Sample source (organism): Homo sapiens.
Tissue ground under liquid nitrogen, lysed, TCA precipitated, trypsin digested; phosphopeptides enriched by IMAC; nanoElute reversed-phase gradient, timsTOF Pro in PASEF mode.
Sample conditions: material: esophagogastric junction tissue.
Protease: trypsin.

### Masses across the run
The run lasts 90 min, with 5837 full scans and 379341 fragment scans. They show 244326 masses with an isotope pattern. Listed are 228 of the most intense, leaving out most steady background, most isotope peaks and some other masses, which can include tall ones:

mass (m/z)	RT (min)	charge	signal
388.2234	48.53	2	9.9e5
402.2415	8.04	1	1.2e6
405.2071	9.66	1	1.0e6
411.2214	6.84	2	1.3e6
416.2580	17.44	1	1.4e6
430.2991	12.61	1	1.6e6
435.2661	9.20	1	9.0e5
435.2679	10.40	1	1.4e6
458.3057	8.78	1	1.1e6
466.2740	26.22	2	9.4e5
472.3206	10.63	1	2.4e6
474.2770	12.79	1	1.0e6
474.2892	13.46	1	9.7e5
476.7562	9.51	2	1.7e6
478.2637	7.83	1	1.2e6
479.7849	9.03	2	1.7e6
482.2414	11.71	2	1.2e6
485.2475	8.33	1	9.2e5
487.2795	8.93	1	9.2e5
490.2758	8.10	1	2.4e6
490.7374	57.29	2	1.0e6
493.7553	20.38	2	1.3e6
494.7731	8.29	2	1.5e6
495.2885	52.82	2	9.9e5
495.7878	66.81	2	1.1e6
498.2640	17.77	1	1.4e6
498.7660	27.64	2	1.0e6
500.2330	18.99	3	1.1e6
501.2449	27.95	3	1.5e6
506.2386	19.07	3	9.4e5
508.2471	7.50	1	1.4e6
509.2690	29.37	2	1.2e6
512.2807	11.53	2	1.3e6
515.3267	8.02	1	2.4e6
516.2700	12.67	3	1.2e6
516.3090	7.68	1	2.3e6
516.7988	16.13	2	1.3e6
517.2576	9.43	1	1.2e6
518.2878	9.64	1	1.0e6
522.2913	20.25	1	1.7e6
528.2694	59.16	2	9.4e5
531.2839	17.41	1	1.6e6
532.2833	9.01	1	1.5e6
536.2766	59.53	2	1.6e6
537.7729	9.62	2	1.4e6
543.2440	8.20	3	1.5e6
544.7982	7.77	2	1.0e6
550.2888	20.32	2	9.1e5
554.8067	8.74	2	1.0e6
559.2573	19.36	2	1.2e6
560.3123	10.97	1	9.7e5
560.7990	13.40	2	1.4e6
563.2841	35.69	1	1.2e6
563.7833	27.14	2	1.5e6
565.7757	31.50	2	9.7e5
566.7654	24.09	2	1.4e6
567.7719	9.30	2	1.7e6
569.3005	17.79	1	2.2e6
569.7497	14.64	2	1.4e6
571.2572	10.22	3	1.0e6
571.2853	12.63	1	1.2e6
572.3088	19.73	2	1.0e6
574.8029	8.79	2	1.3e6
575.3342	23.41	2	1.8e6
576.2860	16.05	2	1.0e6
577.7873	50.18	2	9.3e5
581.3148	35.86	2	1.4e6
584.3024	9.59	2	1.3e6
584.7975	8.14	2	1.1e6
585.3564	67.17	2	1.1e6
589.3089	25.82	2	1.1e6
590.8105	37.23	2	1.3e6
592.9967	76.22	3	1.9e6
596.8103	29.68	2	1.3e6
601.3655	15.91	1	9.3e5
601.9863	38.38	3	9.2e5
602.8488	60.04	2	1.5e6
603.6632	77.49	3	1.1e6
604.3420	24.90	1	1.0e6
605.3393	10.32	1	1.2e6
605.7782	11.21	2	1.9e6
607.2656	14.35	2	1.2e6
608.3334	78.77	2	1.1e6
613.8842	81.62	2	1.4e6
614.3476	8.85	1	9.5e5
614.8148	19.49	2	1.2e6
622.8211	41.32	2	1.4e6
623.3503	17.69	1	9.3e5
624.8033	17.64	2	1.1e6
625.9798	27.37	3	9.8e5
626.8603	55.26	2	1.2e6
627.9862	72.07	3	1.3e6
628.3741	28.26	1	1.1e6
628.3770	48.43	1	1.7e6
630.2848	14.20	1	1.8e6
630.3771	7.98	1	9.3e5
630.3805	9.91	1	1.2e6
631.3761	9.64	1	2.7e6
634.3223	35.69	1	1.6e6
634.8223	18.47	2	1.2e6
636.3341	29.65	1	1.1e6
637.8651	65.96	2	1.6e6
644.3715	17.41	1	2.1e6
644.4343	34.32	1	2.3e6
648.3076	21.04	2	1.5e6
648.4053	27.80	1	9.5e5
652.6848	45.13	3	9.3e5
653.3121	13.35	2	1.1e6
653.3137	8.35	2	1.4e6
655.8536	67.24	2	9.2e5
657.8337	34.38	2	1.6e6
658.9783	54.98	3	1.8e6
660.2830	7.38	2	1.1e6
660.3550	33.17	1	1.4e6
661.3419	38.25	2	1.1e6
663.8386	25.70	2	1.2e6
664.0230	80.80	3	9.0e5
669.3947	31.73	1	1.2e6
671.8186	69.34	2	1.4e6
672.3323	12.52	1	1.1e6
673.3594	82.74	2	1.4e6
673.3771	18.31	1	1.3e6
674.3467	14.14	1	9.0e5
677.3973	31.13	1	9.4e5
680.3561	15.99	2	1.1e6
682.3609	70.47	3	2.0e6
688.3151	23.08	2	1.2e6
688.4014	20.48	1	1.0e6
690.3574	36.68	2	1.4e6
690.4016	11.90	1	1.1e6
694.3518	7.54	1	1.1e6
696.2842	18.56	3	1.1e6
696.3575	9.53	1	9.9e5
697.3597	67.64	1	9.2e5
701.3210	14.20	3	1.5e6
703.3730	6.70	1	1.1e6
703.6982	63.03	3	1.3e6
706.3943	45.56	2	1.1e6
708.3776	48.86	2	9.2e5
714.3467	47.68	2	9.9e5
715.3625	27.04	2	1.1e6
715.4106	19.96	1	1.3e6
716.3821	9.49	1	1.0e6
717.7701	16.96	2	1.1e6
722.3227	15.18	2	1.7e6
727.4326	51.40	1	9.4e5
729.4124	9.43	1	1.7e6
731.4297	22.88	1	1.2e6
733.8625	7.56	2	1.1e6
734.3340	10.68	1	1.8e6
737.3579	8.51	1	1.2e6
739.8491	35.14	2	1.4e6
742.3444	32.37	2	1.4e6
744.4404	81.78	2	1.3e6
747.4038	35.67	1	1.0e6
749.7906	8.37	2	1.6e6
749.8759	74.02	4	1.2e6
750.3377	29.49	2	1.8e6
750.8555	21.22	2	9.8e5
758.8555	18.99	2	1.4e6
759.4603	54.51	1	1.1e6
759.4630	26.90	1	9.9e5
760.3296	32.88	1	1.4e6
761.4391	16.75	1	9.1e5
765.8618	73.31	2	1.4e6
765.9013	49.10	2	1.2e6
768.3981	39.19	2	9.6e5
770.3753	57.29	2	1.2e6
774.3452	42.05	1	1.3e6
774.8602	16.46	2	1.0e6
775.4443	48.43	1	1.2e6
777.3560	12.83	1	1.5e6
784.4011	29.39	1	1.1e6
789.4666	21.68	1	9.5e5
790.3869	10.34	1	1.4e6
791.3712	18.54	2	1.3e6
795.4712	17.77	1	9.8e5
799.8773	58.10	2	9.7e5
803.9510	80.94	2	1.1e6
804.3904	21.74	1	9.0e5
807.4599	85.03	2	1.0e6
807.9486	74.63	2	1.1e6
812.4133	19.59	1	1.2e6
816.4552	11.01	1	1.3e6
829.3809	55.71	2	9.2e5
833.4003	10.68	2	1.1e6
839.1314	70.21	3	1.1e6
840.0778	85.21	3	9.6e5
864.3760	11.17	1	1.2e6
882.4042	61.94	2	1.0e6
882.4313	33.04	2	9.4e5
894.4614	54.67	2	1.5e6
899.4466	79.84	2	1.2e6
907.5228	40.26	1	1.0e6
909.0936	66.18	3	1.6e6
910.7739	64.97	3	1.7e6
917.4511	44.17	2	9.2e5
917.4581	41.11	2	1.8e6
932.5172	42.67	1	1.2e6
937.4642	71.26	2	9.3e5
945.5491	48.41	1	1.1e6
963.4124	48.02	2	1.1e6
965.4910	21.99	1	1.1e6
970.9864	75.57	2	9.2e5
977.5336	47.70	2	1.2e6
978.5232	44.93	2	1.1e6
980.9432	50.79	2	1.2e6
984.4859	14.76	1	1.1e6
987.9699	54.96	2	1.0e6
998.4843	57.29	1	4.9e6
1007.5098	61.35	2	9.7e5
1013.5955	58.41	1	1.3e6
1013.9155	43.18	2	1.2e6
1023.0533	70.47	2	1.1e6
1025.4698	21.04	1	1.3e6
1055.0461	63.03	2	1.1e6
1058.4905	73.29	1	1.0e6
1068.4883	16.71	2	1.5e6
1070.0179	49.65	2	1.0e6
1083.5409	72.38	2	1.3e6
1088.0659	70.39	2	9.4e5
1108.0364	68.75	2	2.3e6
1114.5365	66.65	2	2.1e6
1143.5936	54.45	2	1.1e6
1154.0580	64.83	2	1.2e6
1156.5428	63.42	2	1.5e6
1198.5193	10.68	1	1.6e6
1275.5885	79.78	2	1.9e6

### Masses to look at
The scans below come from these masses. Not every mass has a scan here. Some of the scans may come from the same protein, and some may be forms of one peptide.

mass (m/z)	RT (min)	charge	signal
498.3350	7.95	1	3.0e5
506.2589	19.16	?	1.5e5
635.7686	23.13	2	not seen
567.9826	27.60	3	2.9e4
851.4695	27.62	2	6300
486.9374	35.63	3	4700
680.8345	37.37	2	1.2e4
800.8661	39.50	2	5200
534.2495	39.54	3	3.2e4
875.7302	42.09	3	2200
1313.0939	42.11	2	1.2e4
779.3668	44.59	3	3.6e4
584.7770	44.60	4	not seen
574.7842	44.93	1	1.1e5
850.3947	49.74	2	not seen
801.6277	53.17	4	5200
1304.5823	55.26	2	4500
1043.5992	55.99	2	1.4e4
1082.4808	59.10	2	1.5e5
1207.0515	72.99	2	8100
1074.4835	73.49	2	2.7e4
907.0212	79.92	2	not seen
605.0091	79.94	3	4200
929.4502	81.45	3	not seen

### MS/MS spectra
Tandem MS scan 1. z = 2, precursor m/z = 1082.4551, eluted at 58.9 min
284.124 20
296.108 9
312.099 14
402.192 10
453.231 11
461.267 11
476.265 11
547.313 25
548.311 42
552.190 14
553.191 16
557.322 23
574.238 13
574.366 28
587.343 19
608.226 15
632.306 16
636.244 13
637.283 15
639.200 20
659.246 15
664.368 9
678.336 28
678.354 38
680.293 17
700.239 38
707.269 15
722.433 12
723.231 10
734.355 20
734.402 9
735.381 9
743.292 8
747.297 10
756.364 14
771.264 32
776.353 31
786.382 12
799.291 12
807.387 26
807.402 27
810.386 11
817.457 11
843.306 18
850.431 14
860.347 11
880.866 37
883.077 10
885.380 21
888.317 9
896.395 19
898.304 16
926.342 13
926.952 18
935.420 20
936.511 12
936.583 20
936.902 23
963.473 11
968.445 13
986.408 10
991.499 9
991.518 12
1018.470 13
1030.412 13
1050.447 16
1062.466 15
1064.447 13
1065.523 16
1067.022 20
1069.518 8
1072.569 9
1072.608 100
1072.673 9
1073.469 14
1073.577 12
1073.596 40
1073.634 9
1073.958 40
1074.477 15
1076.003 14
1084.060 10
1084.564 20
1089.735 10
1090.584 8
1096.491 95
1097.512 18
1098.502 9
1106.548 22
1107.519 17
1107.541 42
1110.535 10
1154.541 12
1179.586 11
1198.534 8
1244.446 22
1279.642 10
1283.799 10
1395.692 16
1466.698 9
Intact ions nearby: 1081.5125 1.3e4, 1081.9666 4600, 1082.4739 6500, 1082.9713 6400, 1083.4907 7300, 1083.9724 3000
What each peak is: 476.265 -> y4, 547.313 -> y5 +A, 678.354 -> y6 +M, 807.387 -> y7 +E, 991.518 -> y9 +AI, 1106.548 -> y10 +D, 935.420 -> y17^2, 553.191 -> b4, 700.239 -> b5 +M[+15.9949], 771.264 -> b6 +A, 1244.446 -> b11, 1073.469 -> parent-H2O^2, 1073.958 -> parent-NH3^2
Call: YMEEM[+15.9949]ADTADAIEMATLDK (very strong, 98%)

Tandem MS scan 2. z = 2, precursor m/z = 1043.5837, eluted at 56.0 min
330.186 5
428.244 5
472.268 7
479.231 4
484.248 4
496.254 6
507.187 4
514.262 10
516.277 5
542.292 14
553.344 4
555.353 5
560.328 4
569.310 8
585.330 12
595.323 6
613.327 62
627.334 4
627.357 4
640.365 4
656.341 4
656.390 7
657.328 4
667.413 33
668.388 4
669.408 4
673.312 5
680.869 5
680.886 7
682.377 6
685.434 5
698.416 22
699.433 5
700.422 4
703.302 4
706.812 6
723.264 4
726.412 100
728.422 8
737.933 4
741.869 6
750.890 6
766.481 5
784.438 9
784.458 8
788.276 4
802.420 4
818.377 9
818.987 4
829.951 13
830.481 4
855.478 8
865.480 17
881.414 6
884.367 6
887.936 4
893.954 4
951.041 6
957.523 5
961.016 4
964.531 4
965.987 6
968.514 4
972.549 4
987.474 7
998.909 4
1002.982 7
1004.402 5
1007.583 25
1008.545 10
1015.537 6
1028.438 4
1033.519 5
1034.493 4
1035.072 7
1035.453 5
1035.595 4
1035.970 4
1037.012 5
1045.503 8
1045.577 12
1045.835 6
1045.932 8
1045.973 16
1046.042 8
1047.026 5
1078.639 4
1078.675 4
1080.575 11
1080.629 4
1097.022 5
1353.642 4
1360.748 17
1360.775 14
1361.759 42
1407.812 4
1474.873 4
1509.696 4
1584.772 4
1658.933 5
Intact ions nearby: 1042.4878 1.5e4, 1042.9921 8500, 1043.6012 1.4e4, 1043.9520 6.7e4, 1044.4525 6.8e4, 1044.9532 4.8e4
What each peak is: 667.413 -> y7, 766.481 -> y8 +V, 1007.583 -> y11 +PGS, 1078.639 -> y12 +A, 1360.748 -> y15 +PGQ, 680.886 -> y15^2, 1658.933 -> y19, 829.951 -> y19^2, 865.480 -> y20^2 +A, 428.244 -> b5, 542.292 -> b7 +GG, 613.327 -> b8 +A, 726.412 -> b9 +I, 1008.545 -> b12 +PGQ, 553.344 -> y6-NH3, 728.422 -> y16-H2O^2, 595.323 -> b8-H2O, 585.330 -> a8, 698.416 -> a9, 1035.072 -> parent-NH3^2
Call: VSGIAGGAIPGQAPGSVPGPGLVK (strong, 90%)

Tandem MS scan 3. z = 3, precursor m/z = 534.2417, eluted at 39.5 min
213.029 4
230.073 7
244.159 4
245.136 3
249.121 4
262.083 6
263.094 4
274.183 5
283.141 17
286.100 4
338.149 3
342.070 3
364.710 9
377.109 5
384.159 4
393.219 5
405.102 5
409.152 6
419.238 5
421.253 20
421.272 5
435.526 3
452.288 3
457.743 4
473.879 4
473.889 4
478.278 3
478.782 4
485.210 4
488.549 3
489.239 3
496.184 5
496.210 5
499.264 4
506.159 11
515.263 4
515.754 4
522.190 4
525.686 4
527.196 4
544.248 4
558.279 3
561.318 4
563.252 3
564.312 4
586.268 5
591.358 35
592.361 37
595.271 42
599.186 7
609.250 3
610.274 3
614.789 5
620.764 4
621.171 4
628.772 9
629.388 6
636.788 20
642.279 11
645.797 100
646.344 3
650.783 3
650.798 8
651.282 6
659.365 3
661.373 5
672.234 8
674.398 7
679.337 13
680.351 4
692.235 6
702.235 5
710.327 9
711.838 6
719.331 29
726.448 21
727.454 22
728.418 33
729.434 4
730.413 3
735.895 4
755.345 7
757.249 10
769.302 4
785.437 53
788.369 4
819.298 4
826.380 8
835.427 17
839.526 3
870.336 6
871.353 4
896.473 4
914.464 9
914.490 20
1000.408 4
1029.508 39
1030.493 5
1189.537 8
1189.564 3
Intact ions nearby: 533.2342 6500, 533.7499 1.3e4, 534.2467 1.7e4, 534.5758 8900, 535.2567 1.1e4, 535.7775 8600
What each peak is: 274.183 -> y2 +VR, 421.253 -> y3 +F, 591.358 -> y5 +GI, 728.418 -> y6 +H, 364.710 -> y6^2, 785.437 -> y7 +G, 393.219 -> y7^2, 914.490 -> y8 +E, 457.743 -> y8^2, 1029.508 -> y9 +D, 515.263 -> y9^2, 1189.537 -> y10 +C[+57.0215], 595.271 -> y10^2, 645.797 -> y11^2 +T, 719.331 -> y12^2 +F, 896.473 -> y8-H2O, 586.268 -> y10-H2O^2, 636.788 -> y11-H2O^2, 710.327 -> y12-H2O^2, 283.141 -> a2, 249.121 -> internal FT, 262.083 -> internal TC[+57.0215], 377.109 -> internal TC[+57.0215]D, 409.152 -> internal FTC[+57.0215]
Call: YFTC[+57.0215]DEGHGIFVR (very strong, 99%)

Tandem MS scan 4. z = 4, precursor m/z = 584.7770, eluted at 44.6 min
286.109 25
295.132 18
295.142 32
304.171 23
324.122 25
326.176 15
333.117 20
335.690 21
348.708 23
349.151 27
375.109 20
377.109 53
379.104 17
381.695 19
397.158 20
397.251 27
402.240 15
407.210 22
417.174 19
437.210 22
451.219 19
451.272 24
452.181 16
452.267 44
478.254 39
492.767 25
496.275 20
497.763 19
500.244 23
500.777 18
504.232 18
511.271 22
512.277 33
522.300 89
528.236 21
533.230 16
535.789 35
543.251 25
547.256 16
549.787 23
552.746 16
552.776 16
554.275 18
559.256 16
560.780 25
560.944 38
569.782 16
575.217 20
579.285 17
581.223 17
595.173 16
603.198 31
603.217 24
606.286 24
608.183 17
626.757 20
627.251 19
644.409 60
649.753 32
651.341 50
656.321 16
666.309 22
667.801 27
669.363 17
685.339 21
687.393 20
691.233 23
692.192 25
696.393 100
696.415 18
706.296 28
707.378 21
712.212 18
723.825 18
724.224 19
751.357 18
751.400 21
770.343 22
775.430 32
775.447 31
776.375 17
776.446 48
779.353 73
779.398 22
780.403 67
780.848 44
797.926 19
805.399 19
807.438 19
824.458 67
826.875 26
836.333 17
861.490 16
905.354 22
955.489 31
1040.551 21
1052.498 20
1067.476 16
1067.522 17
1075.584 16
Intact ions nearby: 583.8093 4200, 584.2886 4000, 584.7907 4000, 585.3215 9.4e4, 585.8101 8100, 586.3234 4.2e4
What each peak is: 397.251 -> y3 +HIK, 512.277 -> y4 +D, 696.415 -> y6 +LA, 348.708 -> y6^2, 824.458 -> y7 +Q, 955.489 -> y8 +M, 478.254 -> y8^2, 666.309 -> y11^2 +DC[+57.0215]T, 779.353 -> y13^2 +PE, 451.272 -> b4, 522.300 -> b5 +A, 651.341 -> b6 +E, 326.176 -> b6^2, 779.398 -> b7 +Q, 807.438 -> y7-NH3, 770.343 -> y13-H2O^2, 381.695 -> b7-NH3^2, 377.109 -> internal DC[+57.0215]T, 437.210 -> internal LADH
Call: SIHLAEQPEDC[+57.0215]TMQLADHIK (very strong, 99%)

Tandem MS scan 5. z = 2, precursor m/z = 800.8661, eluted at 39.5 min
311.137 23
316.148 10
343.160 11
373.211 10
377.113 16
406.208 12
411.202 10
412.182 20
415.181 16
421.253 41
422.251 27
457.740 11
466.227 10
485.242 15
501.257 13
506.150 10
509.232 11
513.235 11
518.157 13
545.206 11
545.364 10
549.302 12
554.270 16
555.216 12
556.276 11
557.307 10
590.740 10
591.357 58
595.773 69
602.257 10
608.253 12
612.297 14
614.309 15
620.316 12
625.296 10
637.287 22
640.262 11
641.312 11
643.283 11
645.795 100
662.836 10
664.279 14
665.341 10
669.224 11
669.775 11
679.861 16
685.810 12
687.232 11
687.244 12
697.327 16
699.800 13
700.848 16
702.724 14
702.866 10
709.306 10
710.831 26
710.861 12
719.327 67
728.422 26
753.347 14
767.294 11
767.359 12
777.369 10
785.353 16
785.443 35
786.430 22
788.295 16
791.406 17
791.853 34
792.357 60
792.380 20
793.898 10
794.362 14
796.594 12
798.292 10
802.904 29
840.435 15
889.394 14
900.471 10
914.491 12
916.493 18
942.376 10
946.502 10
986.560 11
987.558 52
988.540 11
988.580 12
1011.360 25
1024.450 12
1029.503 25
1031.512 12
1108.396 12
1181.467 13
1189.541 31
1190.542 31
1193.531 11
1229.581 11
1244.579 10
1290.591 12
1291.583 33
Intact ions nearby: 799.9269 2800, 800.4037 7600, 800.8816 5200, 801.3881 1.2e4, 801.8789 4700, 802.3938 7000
Same neutral mass as scan 3, at another charge and at about the same time. Recurring here: scan 3's y6, y7, y8, y8^2, y9, y10, y11^2 and y12^2.
What each peak is: 421.253 -> y3 +FVR, 591.357 -> y5 +GI, 728.422 -> y6 +H, 785.443 -> y7 +G, 914.491 -> y8 +E, 457.740 -> y8^2, 1029.503 -> y9 +D, 1189.541 -> y10 +C[+57.0215], 1290.591 -> y11 +T, 645.795 -> y11^2, 719.327 -> y12^2 +F, 311.137 -> b2 +YF, 412.182 -> b3 +T, 687.244 -> b5 +C[+57.0215]D, 590.740 -> b10^2, 664.279 -> b11^2 +F, 637.287 -> y11-NH3^2, 710.831 -> y12-NH3^2, 669.224 -> b5-H2O, 798.292 -> b6-H2O, 791.853 -> parent-H2O^2, 792.357 -> parent-NH3^2, 377.113 -> internal TC[+57.0215]D, 506.150 -> internal TC[+57.0215]DE, 1190.542 -> y10 M+1
Call: YFTC[+57.0215]DEGHGIFVR (very strong, 99%)

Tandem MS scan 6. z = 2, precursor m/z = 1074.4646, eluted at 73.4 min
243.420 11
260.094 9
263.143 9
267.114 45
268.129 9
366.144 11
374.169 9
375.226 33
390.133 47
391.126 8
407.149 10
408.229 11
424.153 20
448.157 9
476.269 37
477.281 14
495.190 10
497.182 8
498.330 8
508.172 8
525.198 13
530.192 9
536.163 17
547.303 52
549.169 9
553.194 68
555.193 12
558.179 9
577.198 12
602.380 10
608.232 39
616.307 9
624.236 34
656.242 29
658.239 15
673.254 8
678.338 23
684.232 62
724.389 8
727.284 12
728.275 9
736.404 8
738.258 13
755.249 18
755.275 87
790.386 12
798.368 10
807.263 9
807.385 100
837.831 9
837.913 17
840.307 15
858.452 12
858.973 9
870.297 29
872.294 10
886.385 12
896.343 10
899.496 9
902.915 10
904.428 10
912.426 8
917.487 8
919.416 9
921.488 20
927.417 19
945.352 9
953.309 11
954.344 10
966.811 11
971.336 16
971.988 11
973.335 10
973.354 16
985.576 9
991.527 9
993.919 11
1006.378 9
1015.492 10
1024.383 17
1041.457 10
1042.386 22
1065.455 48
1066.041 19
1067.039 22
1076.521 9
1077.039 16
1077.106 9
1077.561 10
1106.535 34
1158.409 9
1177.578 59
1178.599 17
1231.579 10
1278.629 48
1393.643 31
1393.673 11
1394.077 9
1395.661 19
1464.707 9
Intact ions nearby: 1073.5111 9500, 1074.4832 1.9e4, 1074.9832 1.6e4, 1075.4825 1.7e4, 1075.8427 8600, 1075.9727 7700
Compared with scan 1, the neutral mass is about 15.98 Da lighter. The peaks in common include that scan's b4, y4, y5, y6, y7, y9 and y10. Shifted by that mass, divided by the ion's charge: that scan's b6 to 755.275, y17^2 to 927.417.
What each peak is: 375.226 -> y3 +LDK, 476.269 -> y4 +T, 547.303 -> y5 +A, 678.338 -> y6 +M, 807.385 -> y7 +E, 991.527 -> y9 +AI, 1106.535 -> y10 +D, 1177.578 -> y11 +A, 1278.629 -> y12 +T, 1393.643 -> y13 +D, 1464.707 -> y14 +A, 798.368 -> y15^2 +M, 927.417 -> y17^2 +EE, 424.153 -> b3 +YME, 553.194 -> b4 +E, 684.232 -> b5 +M, 755.275 -> b6 +A, 870.297 -> b7 +D, 971.336 -> b8 +T, 1042.386 -> b9 +A, 1024.383 -> b9-H2O, 267.114 -> a2, 525.198 -> a4, 656.242 -> a5, 1065.455 -> parent-H2O^2, 390.133 -> internal MEE
Call: YMEEMADTADAIEMATLDK (very strong, 99%)

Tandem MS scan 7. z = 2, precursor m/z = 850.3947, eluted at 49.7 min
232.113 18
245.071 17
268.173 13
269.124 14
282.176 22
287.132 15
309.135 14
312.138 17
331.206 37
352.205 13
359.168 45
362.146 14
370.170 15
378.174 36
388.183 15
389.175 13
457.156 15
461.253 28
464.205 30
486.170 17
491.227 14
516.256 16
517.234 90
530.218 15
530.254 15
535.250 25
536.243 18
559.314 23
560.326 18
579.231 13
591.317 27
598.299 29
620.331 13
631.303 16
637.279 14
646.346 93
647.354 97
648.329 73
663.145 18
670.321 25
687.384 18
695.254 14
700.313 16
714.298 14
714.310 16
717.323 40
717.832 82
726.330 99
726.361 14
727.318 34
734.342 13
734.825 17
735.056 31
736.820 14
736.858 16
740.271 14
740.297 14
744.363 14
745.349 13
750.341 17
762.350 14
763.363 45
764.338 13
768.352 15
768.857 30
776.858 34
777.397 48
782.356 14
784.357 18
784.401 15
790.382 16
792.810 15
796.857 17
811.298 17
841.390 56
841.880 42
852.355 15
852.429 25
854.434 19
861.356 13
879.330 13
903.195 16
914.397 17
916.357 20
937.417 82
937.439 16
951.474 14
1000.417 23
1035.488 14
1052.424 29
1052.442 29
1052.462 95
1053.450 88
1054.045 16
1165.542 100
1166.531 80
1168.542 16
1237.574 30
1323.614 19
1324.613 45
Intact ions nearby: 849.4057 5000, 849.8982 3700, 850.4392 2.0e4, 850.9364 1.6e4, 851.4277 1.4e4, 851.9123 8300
What each peak is: 331.206 -> y3 +VGR, 559.314 -> y5 +VE, 646.346 -> y6 +S, 777.397 -> y7 +M, 937.417 -> y8 +C[+57.0215], 1052.442 -> y9 +D, 1165.542 -> y10 +L, 1323.614 -> y12 +SA, 726.330 -> y13^2 +Q, 776.858 -> y14^2 +T, 464.205 -> b4, 535.250 -> b5 +A, 648.329 -> b6 +L, 763.363 -> b7 +D, 717.323 -> y13-H2O^2, 717.832 -> y13-NH3^2, 768.352 -> y14-NH3^2, 359.168 -> b3-H2O, 517.234 -> b5-H2O, 631.303 -> b6-NH3, 745.349 -> b7-H2O, 841.390 -> parent-H2O^2, 841.880 -> parent-NH3^2, 269.124 -> internal QSA-H2O, 287.132 -> internal QSA, 388.183 -> internal TQSA
Call: FTQSALDC[+57.0215]MSVEVGR (very strong, 99%)

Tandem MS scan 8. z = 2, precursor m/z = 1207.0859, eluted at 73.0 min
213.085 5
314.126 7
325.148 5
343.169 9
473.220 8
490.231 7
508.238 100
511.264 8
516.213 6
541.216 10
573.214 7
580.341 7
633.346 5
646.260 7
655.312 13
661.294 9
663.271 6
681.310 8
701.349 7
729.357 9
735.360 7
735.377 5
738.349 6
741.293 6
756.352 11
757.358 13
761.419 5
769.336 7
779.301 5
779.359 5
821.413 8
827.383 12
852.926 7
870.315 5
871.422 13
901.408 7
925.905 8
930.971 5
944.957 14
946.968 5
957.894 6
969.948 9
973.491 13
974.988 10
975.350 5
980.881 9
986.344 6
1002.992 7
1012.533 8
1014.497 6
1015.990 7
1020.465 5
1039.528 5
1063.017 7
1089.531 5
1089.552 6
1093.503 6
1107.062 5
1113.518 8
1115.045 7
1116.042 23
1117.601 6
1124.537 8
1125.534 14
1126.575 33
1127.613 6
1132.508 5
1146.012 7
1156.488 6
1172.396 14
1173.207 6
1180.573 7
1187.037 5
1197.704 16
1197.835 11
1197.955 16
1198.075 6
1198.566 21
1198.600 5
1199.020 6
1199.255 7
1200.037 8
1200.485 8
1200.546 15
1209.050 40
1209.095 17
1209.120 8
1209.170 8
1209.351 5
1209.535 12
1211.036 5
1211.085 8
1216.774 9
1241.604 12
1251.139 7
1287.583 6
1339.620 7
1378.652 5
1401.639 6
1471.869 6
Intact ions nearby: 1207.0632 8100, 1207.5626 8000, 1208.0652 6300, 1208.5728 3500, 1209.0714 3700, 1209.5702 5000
What each peak is: 508.238 -> y5, 655.312 -> y6 +F, 756.352 -> y7 +T, 827.383 -> y8 +A, 1287.583 -> y12, 701.349 -> b6, 1126.575 -> b11, 1124.537 -> b22^2, 490.231 -> y5-H2O, 738.349 -> y7-H2O, 213.085 -> b2-H2O, 871.422 -> b17-NH3^2, 944.957 -> b18-NH3^2, 1116.042 -> b22-NH3^2, 1198.075 -> parent-H2O^2, 1198.566 -> parent-NH3^2
Call: ETVSQRPGATVPTDFATFPSSAF (strong, 90%)

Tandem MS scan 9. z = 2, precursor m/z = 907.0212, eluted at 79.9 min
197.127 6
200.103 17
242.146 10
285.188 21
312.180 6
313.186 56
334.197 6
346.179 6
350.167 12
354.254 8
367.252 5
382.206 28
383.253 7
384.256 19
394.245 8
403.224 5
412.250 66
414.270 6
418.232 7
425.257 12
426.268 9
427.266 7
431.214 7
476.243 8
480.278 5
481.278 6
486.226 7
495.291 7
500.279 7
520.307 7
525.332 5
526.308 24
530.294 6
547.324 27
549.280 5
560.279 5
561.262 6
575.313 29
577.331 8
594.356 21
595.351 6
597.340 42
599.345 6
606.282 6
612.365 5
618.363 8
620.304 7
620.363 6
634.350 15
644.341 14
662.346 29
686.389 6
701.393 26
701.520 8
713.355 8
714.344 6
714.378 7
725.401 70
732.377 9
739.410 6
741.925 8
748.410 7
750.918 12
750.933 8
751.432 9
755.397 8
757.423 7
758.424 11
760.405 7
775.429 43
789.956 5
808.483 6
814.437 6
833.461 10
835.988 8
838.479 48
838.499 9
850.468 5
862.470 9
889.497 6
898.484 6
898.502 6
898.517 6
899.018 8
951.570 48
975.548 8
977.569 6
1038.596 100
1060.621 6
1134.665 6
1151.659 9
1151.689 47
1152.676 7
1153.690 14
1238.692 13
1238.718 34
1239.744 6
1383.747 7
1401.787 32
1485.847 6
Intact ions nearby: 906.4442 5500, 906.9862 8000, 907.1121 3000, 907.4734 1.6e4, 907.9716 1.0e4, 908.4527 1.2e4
What each peak is: 312.180 -> y2 +HR, 425.257 -> y3 +L, 526.308 -> y4 +T, 597.340 -> y5 +A, 725.401 -> y6 +Q, 838.499 -> y7 +L, 951.570 -> y8 +L, 1038.596 -> y9 +S, 1151.689 -> y10 +L, 1238.718 -> y11 +S, 1401.787 -> y12 +Y, 701.393 -> y12^2, 750.933 -> y13^2 +V, 835.988 -> y15^2 +GL, 200.103 -> b3 +AAG, 313.186 -> b4 +L, 412.250 -> b5 +V, 575.313 -> b6 +Y, 662.346 -> b7 +S, 775.429 -> b8 +L, 862.470 -> b9 +S, 975.548 -> b10 +L, 1134.665 -> y10-NH3, 1383.747 -> y12-H2O, 741.925 -> y13-H2O^2, 394.245 -> b5-H2O, 644.341 -> b7-H2O, 757.423 -> b8-H2O, 547.324 -> a6, 634.350 -> a7, 898.502 -> parent-NH3^2, 426.268 -> internal LLQA, 751.432 -> y13^2 M+1
Call: AAGLVYSLSLLQATLHR (very strong, 99%)

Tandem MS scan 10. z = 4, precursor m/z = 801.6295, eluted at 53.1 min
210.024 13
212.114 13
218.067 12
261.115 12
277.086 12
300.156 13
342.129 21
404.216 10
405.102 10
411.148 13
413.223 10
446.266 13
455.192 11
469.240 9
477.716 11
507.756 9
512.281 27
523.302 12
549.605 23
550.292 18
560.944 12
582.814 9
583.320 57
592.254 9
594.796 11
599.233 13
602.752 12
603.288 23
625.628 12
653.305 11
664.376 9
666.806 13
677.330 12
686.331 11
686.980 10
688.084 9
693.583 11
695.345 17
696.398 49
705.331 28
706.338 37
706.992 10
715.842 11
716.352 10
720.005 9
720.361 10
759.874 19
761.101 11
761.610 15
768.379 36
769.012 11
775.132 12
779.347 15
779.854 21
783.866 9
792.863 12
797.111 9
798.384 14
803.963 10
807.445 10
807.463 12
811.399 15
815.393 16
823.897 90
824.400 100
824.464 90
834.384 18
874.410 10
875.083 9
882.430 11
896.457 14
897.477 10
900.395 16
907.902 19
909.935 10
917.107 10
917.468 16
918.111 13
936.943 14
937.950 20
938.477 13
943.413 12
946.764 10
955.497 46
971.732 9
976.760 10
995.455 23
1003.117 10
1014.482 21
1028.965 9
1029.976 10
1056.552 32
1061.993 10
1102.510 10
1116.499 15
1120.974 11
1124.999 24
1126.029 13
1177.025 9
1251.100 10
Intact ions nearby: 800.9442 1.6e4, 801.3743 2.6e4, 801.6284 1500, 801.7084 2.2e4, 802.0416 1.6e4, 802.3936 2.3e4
Against scan 4, this peptide measures about 867.41 Da heavier. Recurring here: that scan's y4, y7, y8 and y13^2. Shifted by that mass, divided by the ion's charge: scan 4's b6^2 to 759.874 (b12^2 here).
What each peak is: 512.281 -> y4, 583.320 -> y5 +A, 696.398 -> y6 +L, 824.464 -> y7 +Q, 955.497 -> y8 +M, 1056.552 -> y9 +T, 779.347 -> y13^2, 907.902 -> y15^2 +EQ, 943.413 -> y16^2 +A, 917.107 -> y23^3, 688.084 -> y23^4, 455.192 -> b3 +YYQ, 592.254 -> b4 +H, 705.331 -> b5 +L, 603.288 -> b9^2, 695.345 -> b11^2 +LA, 759.874 -> b12^2 +E, 823.897 -> b13^2 +Q, 549.605 -> b13^3, 936.943 -> b15^2 +PE, 1124.999 -> b18^2 +DC[+57.0215]T, 874.410 -> b21^3 +MQL, 807.445 -> y7-NH3, 404.216 -> y7-NH3^2, 938.477 -> y8-NH3, 834.384 -> y14-H2O^2, 815.393 -> b13-NH3^2, 1116.499 -> b18-NH3^2, 797.111 -> parent-H2O^4, 300.156 -> internal LAD, 342.129 -> internal PED, 779.854 -> y13^2 M+1, 824.400 -> b13^2 M+1
Call: YYQHLYSIHLAEQPEDC[+57.0215]TMQLADHIK (very strong, 99%)

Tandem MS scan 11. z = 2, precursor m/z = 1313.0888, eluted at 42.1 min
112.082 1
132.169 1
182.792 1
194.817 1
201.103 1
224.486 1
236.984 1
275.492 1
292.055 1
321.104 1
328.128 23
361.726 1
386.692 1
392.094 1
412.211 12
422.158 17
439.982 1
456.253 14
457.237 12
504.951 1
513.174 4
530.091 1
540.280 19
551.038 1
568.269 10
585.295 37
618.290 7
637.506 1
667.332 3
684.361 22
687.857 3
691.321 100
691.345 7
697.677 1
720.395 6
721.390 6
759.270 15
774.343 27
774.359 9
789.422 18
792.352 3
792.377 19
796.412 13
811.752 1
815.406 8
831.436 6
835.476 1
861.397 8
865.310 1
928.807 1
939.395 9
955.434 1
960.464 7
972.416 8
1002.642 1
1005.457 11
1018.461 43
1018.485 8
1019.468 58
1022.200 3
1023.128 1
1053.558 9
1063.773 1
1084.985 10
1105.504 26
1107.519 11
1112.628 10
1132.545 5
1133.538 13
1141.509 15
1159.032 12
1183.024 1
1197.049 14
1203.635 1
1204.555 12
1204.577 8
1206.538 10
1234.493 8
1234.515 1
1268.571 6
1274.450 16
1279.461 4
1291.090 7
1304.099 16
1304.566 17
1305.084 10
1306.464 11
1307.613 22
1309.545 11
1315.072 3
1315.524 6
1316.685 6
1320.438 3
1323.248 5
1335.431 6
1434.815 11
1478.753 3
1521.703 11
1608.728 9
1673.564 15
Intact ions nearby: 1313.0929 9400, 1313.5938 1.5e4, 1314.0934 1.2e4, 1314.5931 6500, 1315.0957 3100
What each peak is: 691.321 -> y7, 792.377 -> y8 +T, 1018.461 -> y10 +PE, 1105.504 -> y11 +S, 1206.538 -> y12 +T, 1307.613 -> y13 +T, 1084.985 -> y21^2, 1141.509 -> y22^2 +I, 457.237 -> b4, 585.295 -> b5 +Q, 684.361 -> b6 +V, 831.436 -> b7 +F, 960.464 -> b8 +E, 1132.545 -> b10 +DG, 774.359 -> y8-H2O, 1197.049 -> y23-NH3^2, 568.269 -> b5-NH3, 667.332 -> b6-NH3, 1304.099 -> parent-H2O^2, 1304.566 -> parent-NH3^2
Call: QSQIQVFEDGADTTSPETPDSSASK (very strong, 98%)

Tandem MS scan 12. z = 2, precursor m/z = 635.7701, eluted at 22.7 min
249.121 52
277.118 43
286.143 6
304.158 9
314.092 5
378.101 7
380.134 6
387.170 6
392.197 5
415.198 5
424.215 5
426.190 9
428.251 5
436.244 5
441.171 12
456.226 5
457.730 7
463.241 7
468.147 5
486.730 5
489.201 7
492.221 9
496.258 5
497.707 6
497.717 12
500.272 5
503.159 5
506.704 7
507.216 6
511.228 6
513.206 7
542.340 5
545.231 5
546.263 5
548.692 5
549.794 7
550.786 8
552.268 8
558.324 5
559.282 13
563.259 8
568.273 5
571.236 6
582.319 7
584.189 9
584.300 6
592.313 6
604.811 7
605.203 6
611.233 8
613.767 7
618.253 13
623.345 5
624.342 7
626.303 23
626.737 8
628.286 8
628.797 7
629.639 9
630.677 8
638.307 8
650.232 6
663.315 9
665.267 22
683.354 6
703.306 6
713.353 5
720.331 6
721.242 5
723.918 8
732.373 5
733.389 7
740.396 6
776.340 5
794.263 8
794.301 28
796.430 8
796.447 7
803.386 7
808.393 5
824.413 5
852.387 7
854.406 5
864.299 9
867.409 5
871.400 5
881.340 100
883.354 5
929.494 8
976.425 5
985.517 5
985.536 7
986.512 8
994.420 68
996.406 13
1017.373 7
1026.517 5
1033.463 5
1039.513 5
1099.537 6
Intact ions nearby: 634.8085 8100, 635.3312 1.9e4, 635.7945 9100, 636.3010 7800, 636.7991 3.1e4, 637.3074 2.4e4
What each peak is: 304.158 -> y2 +ER, 665.267 -> y5 +NC[+57.0215]S, 794.301 -> y6 +E, 881.340 -> y7 +S, 441.171 -> y7^2, 994.420 -> y8 +L, 497.717 -> y8^2, 277.118 -> b2 +FE, 720.331 -> b6, 864.299 -> y7-NH3, 976.425 -> y8-H2O, 489.201 -> y8-NH3^2, 703.306 -> b6-NH3, 249.121 -> a2
Call: FELSENC[+57.0215]SER (very strong, 99%)

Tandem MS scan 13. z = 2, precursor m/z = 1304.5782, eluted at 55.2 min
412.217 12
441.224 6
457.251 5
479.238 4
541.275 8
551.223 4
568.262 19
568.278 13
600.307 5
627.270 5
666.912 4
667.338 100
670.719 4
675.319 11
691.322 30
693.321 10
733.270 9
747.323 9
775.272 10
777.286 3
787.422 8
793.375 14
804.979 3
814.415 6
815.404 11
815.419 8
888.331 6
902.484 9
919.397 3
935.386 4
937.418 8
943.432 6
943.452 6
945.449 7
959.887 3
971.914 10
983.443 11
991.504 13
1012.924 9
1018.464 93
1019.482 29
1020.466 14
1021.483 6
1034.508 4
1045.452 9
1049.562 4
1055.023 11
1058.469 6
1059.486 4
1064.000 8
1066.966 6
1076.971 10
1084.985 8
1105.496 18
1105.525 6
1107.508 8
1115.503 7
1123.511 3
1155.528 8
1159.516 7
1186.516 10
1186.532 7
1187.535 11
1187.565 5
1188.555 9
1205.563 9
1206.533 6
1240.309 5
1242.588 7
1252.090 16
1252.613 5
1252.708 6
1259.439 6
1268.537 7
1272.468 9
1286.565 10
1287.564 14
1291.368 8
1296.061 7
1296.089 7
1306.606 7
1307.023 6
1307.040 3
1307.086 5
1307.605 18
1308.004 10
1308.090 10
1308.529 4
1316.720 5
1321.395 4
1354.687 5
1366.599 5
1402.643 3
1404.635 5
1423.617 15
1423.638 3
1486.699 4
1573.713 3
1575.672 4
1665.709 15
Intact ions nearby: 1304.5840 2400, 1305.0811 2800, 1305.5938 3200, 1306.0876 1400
Relative to scan 11, the neutral mass is about 17.02 Da lighter. Shared peaks include that scan's y7, y10, y11, y12, y13 and y21^2. Moved by the same mass: scan 11's b5 to 568.278, b6 to 667.338, b7 to 814.415, b8 to 943.452, b10 to 1115.503.
What each peak is: 479.238 -> y5, 691.322 -> y7 +PD, 1018.464 -> y10 +PET, 1105.496 -> y11 +S, 1206.533 -> y12 +T, 1307.605 -> y13 +T, 747.323 -> y15^2 +AD, 1665.709 -> y17 +DG, 1084.985 -> y21^2, 1205.563 -> y23^2 +QI, 568.278 -> b5, 667.338 -> b6 +V, 814.415 -> b7 +F, 943.452 -> b8 +E, 1058.469 -> b9 +D, 1115.503 -> b10 +G, 1186.532 -> b11 +A, 1188.555 -> y12-H2O, 1404.635 -> y14-H2O, 1296.061 -> parent-NH3^2
Call: [-17.0265]-QSQIQVFEDGADTTSPETPDSSASK (very strong, 99%)

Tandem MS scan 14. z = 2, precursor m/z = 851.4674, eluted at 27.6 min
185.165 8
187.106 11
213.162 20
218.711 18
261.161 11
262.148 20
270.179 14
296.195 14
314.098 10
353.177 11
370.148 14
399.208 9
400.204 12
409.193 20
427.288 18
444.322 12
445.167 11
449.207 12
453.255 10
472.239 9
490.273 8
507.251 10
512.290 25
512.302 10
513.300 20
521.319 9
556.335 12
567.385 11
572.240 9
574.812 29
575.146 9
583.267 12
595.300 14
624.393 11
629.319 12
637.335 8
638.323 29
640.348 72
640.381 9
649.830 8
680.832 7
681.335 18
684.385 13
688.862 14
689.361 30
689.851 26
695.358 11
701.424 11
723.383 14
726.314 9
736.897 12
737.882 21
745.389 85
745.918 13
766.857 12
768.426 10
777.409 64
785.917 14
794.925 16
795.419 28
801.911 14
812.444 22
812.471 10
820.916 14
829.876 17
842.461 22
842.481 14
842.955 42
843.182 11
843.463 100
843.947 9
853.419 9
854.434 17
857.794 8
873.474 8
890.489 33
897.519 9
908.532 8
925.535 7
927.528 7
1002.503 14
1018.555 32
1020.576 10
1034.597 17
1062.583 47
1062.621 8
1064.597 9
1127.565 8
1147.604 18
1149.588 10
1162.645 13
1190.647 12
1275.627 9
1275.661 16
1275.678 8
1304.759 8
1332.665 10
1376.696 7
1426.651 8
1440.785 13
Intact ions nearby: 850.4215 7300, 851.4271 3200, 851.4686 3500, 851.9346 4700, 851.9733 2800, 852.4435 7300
What each peak is: 262.148 -> y2 +SR, 399.208 -> y3 +H, 512.290 -> y4 +L, 640.348 -> y5 +Q, 777.409 -> y6 +H, 890.489 -> y7 +L, 1018.555 -> y8 +Q, 1147.604 -> y9 +E, 1275.661 -> y10 +Q, 638.323 -> y10^2, 1376.696 -> y11 +T, 688.862 -> y11^2, 745.389 -> y12^2 +L, 794.925 -> y13^2 +V, 213.162 -> b2 +LV, 427.288 -> b4 +LT, 684.385 -> b6 +QE, 812.444 -> b7 +Q, 925.535 -> b8 +L, 1062.583 -> b9 +H, 1190.647 -> b10 +Q, 1440.785 -> b12 +LH, 873.474 -> y7-NH3, 629.319 -> y10-H2O^2, 736.897 -> y12-NH3^2, 785.917 -> y13-H2O^2, 795.419 -> b7-NH3, 185.165 -> a2, 1034.597 -> a9, 1162.645 -> a10, 842.461 -> parent-H2O^2, 842.955 -> parent-NH3^2, 472.239 -> internal LTQE
Call: LVLTQEQLHQLHSR (very strong, 99%)

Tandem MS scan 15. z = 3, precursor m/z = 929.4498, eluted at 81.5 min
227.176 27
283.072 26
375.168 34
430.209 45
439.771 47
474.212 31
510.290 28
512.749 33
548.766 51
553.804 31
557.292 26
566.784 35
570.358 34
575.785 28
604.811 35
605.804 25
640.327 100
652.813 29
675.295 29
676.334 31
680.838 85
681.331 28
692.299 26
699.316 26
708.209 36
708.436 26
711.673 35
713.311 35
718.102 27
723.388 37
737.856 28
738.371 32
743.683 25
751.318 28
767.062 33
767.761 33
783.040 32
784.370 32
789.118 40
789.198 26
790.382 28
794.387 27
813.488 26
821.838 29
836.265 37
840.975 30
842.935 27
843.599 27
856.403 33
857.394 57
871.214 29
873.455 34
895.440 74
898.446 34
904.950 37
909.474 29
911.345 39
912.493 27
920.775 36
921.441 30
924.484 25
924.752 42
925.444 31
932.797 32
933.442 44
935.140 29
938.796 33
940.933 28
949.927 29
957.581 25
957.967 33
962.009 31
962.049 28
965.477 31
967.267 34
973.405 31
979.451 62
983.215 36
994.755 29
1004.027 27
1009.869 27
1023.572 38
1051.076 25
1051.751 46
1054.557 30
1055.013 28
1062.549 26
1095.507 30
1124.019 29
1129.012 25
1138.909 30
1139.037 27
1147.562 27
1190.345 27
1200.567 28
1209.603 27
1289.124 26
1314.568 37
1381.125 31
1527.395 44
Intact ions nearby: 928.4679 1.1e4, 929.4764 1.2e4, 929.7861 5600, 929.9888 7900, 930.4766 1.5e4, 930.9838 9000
What each peak is: 676.334 -> y5, 979.451 -> y8 +SDT, 680.838 -> y12^2, 856.403 -> b9, 1095.507 -> b12 +PAA
Call: M[+15.9949]PGTDAPGIPAALAFGPQVSDTLLDC[+57.0215]R (weak, 55%)

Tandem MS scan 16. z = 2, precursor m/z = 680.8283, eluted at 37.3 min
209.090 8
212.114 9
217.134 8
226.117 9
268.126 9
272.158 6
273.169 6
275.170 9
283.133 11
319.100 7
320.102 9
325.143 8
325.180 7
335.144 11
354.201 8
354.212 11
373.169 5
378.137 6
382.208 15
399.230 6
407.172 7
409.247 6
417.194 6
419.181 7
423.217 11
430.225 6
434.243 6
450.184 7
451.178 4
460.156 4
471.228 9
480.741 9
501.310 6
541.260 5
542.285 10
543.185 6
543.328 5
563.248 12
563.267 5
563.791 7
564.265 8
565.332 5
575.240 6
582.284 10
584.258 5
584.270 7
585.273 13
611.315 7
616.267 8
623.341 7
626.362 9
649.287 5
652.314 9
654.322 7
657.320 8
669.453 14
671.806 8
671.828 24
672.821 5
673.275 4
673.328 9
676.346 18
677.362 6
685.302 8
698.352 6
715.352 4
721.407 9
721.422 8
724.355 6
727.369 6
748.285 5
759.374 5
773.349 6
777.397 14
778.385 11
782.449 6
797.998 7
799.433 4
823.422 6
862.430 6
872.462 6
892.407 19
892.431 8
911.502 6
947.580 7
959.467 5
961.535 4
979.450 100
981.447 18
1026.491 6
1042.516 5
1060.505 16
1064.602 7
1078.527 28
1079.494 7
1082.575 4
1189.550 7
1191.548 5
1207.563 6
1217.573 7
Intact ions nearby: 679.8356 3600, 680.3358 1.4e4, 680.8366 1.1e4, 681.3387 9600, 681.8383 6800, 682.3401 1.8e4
What each peak is: 335.144 -> y2 +C[+57.0215]R, 450.184 -> y3 +D, 563.267 -> y4 +L, 676.346 -> y5 +L, 777.397 -> y6 +T, 892.431 -> y7 +D, 979.450 -> y8 +S, 1078.527 -> y9 +V, 652.314 -> y11^2 +PQ, 382.208 -> b4, 584.270 -> b6 +SD, 685.302 -> b7 +T, 1026.491 -> b10 +LLD, 759.374 -> y6-H2O, 1060.505 -> y9-H2O, 1189.550 -> y10-NH3, 354.212 -> a4, 657.320 -> a7, 671.828 -> parent-H2O^2
Call: GPQVSDTLLDC[+57.0215]R (very strong, 99%)

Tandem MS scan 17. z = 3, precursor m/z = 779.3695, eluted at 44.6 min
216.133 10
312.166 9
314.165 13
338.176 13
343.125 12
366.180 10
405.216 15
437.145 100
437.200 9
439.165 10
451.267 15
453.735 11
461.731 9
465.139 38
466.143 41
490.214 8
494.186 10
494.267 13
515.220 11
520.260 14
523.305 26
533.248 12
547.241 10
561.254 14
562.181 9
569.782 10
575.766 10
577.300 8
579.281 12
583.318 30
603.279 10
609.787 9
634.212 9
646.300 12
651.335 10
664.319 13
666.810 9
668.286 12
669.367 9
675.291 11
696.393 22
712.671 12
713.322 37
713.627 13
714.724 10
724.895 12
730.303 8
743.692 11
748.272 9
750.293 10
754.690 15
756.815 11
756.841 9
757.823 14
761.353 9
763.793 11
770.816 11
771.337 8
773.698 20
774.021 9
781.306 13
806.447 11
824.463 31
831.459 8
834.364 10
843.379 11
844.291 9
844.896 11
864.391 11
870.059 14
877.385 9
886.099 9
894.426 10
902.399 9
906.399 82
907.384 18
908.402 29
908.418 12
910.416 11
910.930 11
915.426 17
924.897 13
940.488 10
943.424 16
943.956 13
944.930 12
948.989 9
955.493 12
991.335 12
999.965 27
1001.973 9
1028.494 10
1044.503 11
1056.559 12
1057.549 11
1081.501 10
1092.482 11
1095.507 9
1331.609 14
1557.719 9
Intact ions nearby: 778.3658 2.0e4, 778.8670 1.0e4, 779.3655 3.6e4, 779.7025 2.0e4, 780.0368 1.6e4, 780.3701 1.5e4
The same neutral mass as scan 4, in a different charge state and at about the same time. The peaks in common include scan 4's b4, b6, y7 and y8.
What each peak is: 583.318 -> y5, 696.393 -> y6 +L, 824.463 -> y7 +Q, 955.493 -> y8 +M, 1056.559 -> y9 +T, 1331.609 -> y11 +DC[+57.0215], 1557.719 -> y13 +PE, 843.379 -> y14^2 +Q, 943.424 -> y16^2 +AE, 999.965 -> y17^2 +L, 338.176 -> b3 +SIH, 451.267 -> b4 +L, 651.335 -> b6 +AE, 756.815 -> b13^2, 877.385 -> b15^2 +QL, 1095.507 -> b19^2, 494.267 -> y4-H2O, 806.447 -> y7-H2O, 520.260 -> y9-NH3^2, 834.364 -> y14-H2O^2, 773.698 -> parent-NH3^3
Call: SIHLAEQPEDC[+57.0215]TMQLADHIK (very strong, 99%)

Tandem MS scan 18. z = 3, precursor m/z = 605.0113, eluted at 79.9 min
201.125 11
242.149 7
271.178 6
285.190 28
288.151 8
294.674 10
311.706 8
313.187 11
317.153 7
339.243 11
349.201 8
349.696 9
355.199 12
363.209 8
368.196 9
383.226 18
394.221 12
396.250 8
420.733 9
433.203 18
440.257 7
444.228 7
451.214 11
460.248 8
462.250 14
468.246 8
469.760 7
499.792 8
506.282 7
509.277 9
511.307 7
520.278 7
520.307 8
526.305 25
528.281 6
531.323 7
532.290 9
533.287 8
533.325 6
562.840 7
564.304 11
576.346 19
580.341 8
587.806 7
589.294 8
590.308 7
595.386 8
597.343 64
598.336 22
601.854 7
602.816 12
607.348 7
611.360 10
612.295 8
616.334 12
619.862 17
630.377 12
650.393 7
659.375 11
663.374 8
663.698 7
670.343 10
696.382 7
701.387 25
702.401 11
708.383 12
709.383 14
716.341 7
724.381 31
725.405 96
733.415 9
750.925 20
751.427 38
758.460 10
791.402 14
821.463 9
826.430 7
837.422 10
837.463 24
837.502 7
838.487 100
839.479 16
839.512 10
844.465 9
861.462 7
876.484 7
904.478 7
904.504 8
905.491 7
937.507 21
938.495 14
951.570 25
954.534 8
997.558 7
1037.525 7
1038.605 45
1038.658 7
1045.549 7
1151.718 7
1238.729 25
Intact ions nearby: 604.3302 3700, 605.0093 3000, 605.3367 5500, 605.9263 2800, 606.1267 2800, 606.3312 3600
Same neutral mass as scan 9, in a different charge state and at about the same time. Shared peaks include that scan's y5, y6, y7, y8, y9, y11, y12^2 and y13^2.
What each peak is: 526.305 -> y4, 597.343 -> y5 +A, 725.405 -> y6 +Q, 363.209 -> y6^2, 838.487 -> y7 +L, 951.570 -> y8 +L, 1038.605 -> y9 +S, 576.346 -> y10^2 +L, 1238.729 -> y11 +S, 619.862 -> y11^2, 701.387 -> y12^2 +Y, 750.925 -> y13^2 +V, 313.187 -> b4, 509.277 -> y4-NH3, 708.383 -> y6-NH3, 821.463 -> y7-NH3, 611.360 -> y11-NH3^2, 844.465 -> b9-H2O, 285.190 -> a4, 242.149 -> internal AGL
Call: AAGLVYSLSLLQATLHR (very strong, 99%)

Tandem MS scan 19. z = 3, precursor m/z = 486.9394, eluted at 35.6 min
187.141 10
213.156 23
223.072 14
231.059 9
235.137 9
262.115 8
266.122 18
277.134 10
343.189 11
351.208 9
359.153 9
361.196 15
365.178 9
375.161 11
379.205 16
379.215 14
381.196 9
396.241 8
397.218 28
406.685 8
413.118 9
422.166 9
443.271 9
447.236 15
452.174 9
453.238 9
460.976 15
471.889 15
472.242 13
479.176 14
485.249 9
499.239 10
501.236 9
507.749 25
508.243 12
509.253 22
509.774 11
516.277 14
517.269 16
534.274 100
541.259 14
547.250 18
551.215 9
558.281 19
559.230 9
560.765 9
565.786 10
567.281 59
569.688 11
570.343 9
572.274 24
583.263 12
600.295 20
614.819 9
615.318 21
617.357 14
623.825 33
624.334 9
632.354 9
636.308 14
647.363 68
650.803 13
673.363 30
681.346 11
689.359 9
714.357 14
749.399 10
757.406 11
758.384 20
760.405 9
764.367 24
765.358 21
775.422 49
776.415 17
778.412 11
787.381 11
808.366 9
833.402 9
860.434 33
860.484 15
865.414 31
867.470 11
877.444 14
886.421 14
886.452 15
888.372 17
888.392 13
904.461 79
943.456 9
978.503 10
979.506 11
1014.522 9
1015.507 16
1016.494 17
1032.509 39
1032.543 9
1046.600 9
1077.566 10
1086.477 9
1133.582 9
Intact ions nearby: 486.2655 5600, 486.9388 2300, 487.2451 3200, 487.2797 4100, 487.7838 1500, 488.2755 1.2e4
Compared with scan 14, the neutral mass is about 243.12 Da lighter. Recurring here: that scan's b2. Shifted by that mass: that scan's y5 to 397.218 (y3 here), y6 to 534.274 (y4 here), y7 to 647.363 (y5 here), y8 to 775.422 (y6 here), y9 to 904.461 (y7 here).
What each peak is: 397.218 -> y3 +QLH, 534.274 -> y4 +H, 647.363 -> y5 +L, 775.422 -> y6 +Q, 904.461 -> y7 +E, 1032.509 -> y8 +Q, 1133.582 -> y9 +T, 567.281 -> y9^2, 623.825 -> y10^2 +L, 673.363 -> y11^2 +V, 213.156 -> b2 +LV, 379.205 -> y3-H2O, 758.384 -> y6-NH3, 886.452 -> y7-H2O, 1014.522 -> y8-H2O, 1015.507 -> y8-NH3, 508.243 -> y8-NH3^2, 558.281 -> y9-H2O^2, 614.819 -> y10-H2O^2, 615.318 -> y10-NH3^2, 359.153 -> internal TQE, 472.242 -> internal LTQE
Call: LVLTQEQLHQLH (very strong, 99%)

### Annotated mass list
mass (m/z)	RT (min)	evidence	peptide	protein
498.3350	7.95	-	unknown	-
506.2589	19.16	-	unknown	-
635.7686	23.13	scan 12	FELSENC[+57.0215]SER	DCTN1
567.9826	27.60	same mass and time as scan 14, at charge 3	LVLTQEQLHQLHSR	DCTN1
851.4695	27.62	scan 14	LVLTQEQLHQLHSR	DCTN1
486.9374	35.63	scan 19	LVLTQEQLHQLH	DCTN1
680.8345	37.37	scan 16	GPQVSDTLLDC[+57.0215]R	DCTN1
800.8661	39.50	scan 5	YFTC[+57.0215]DEGHGIFVR	DCTN1
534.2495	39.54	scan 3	YFTC[+57.0215]DEGHGIFVR	DCTN1
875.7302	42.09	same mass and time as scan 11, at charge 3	QSQIQVFEDGADTTSPETPDSSASK	DCTN1
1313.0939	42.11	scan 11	QSQIQVFEDGADTTSPETPDSSASK	DCTN1
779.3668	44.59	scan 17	SIHLAEQPEDC[+57.0215]TMQLADHIK	DCTN1
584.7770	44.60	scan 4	SIHLAEQPEDC[+57.0215]TMQLADHIK	DCTN1
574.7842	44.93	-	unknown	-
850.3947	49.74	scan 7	FTQSALDC[+57.0215]MSVEVGR	DCTN1
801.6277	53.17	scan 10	YYQHLYSIHLAEQPEDC[+57.0215]TMQLADHIK	DCTN1
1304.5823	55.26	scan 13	[-17.0265]-QSQIQVFEDGADTTSPETPDSSASK	DCTN1
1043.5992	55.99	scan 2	VSGIAGGAIPGQAPGSVPGPGLVK	a variant or close relative of DCTN1
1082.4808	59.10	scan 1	YMEEM[+15.9949]ADTADAIEMATLDK	DCTN1
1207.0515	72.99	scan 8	ETVSQRPGATVPTDFATFPSSAF	DCTN1
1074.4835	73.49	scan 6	YMEEMADTADAIEMATLDK	DCTN1
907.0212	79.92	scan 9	AAGLVYSLSLLQATLHR	DCTN1
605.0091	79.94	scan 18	AAGLVYSLSLLQATLHR	DCTN1
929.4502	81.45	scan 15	M[+15.9949]PGTDAPGIPAALAFGPQVSDTLLDC[+57.0215]R (uncertain)	DCTN1, if the peptide is right

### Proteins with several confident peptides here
- Scans 1, 2, 3, 4, 5, 6, 7, 8, 9, 10, 11, 12, 13, 14, 16, 17, 18 and 19: 13 peptides of Dynactin subunit 1 (DCTN1, Q14203) or of its close relatives. Scan 15 may belong here too.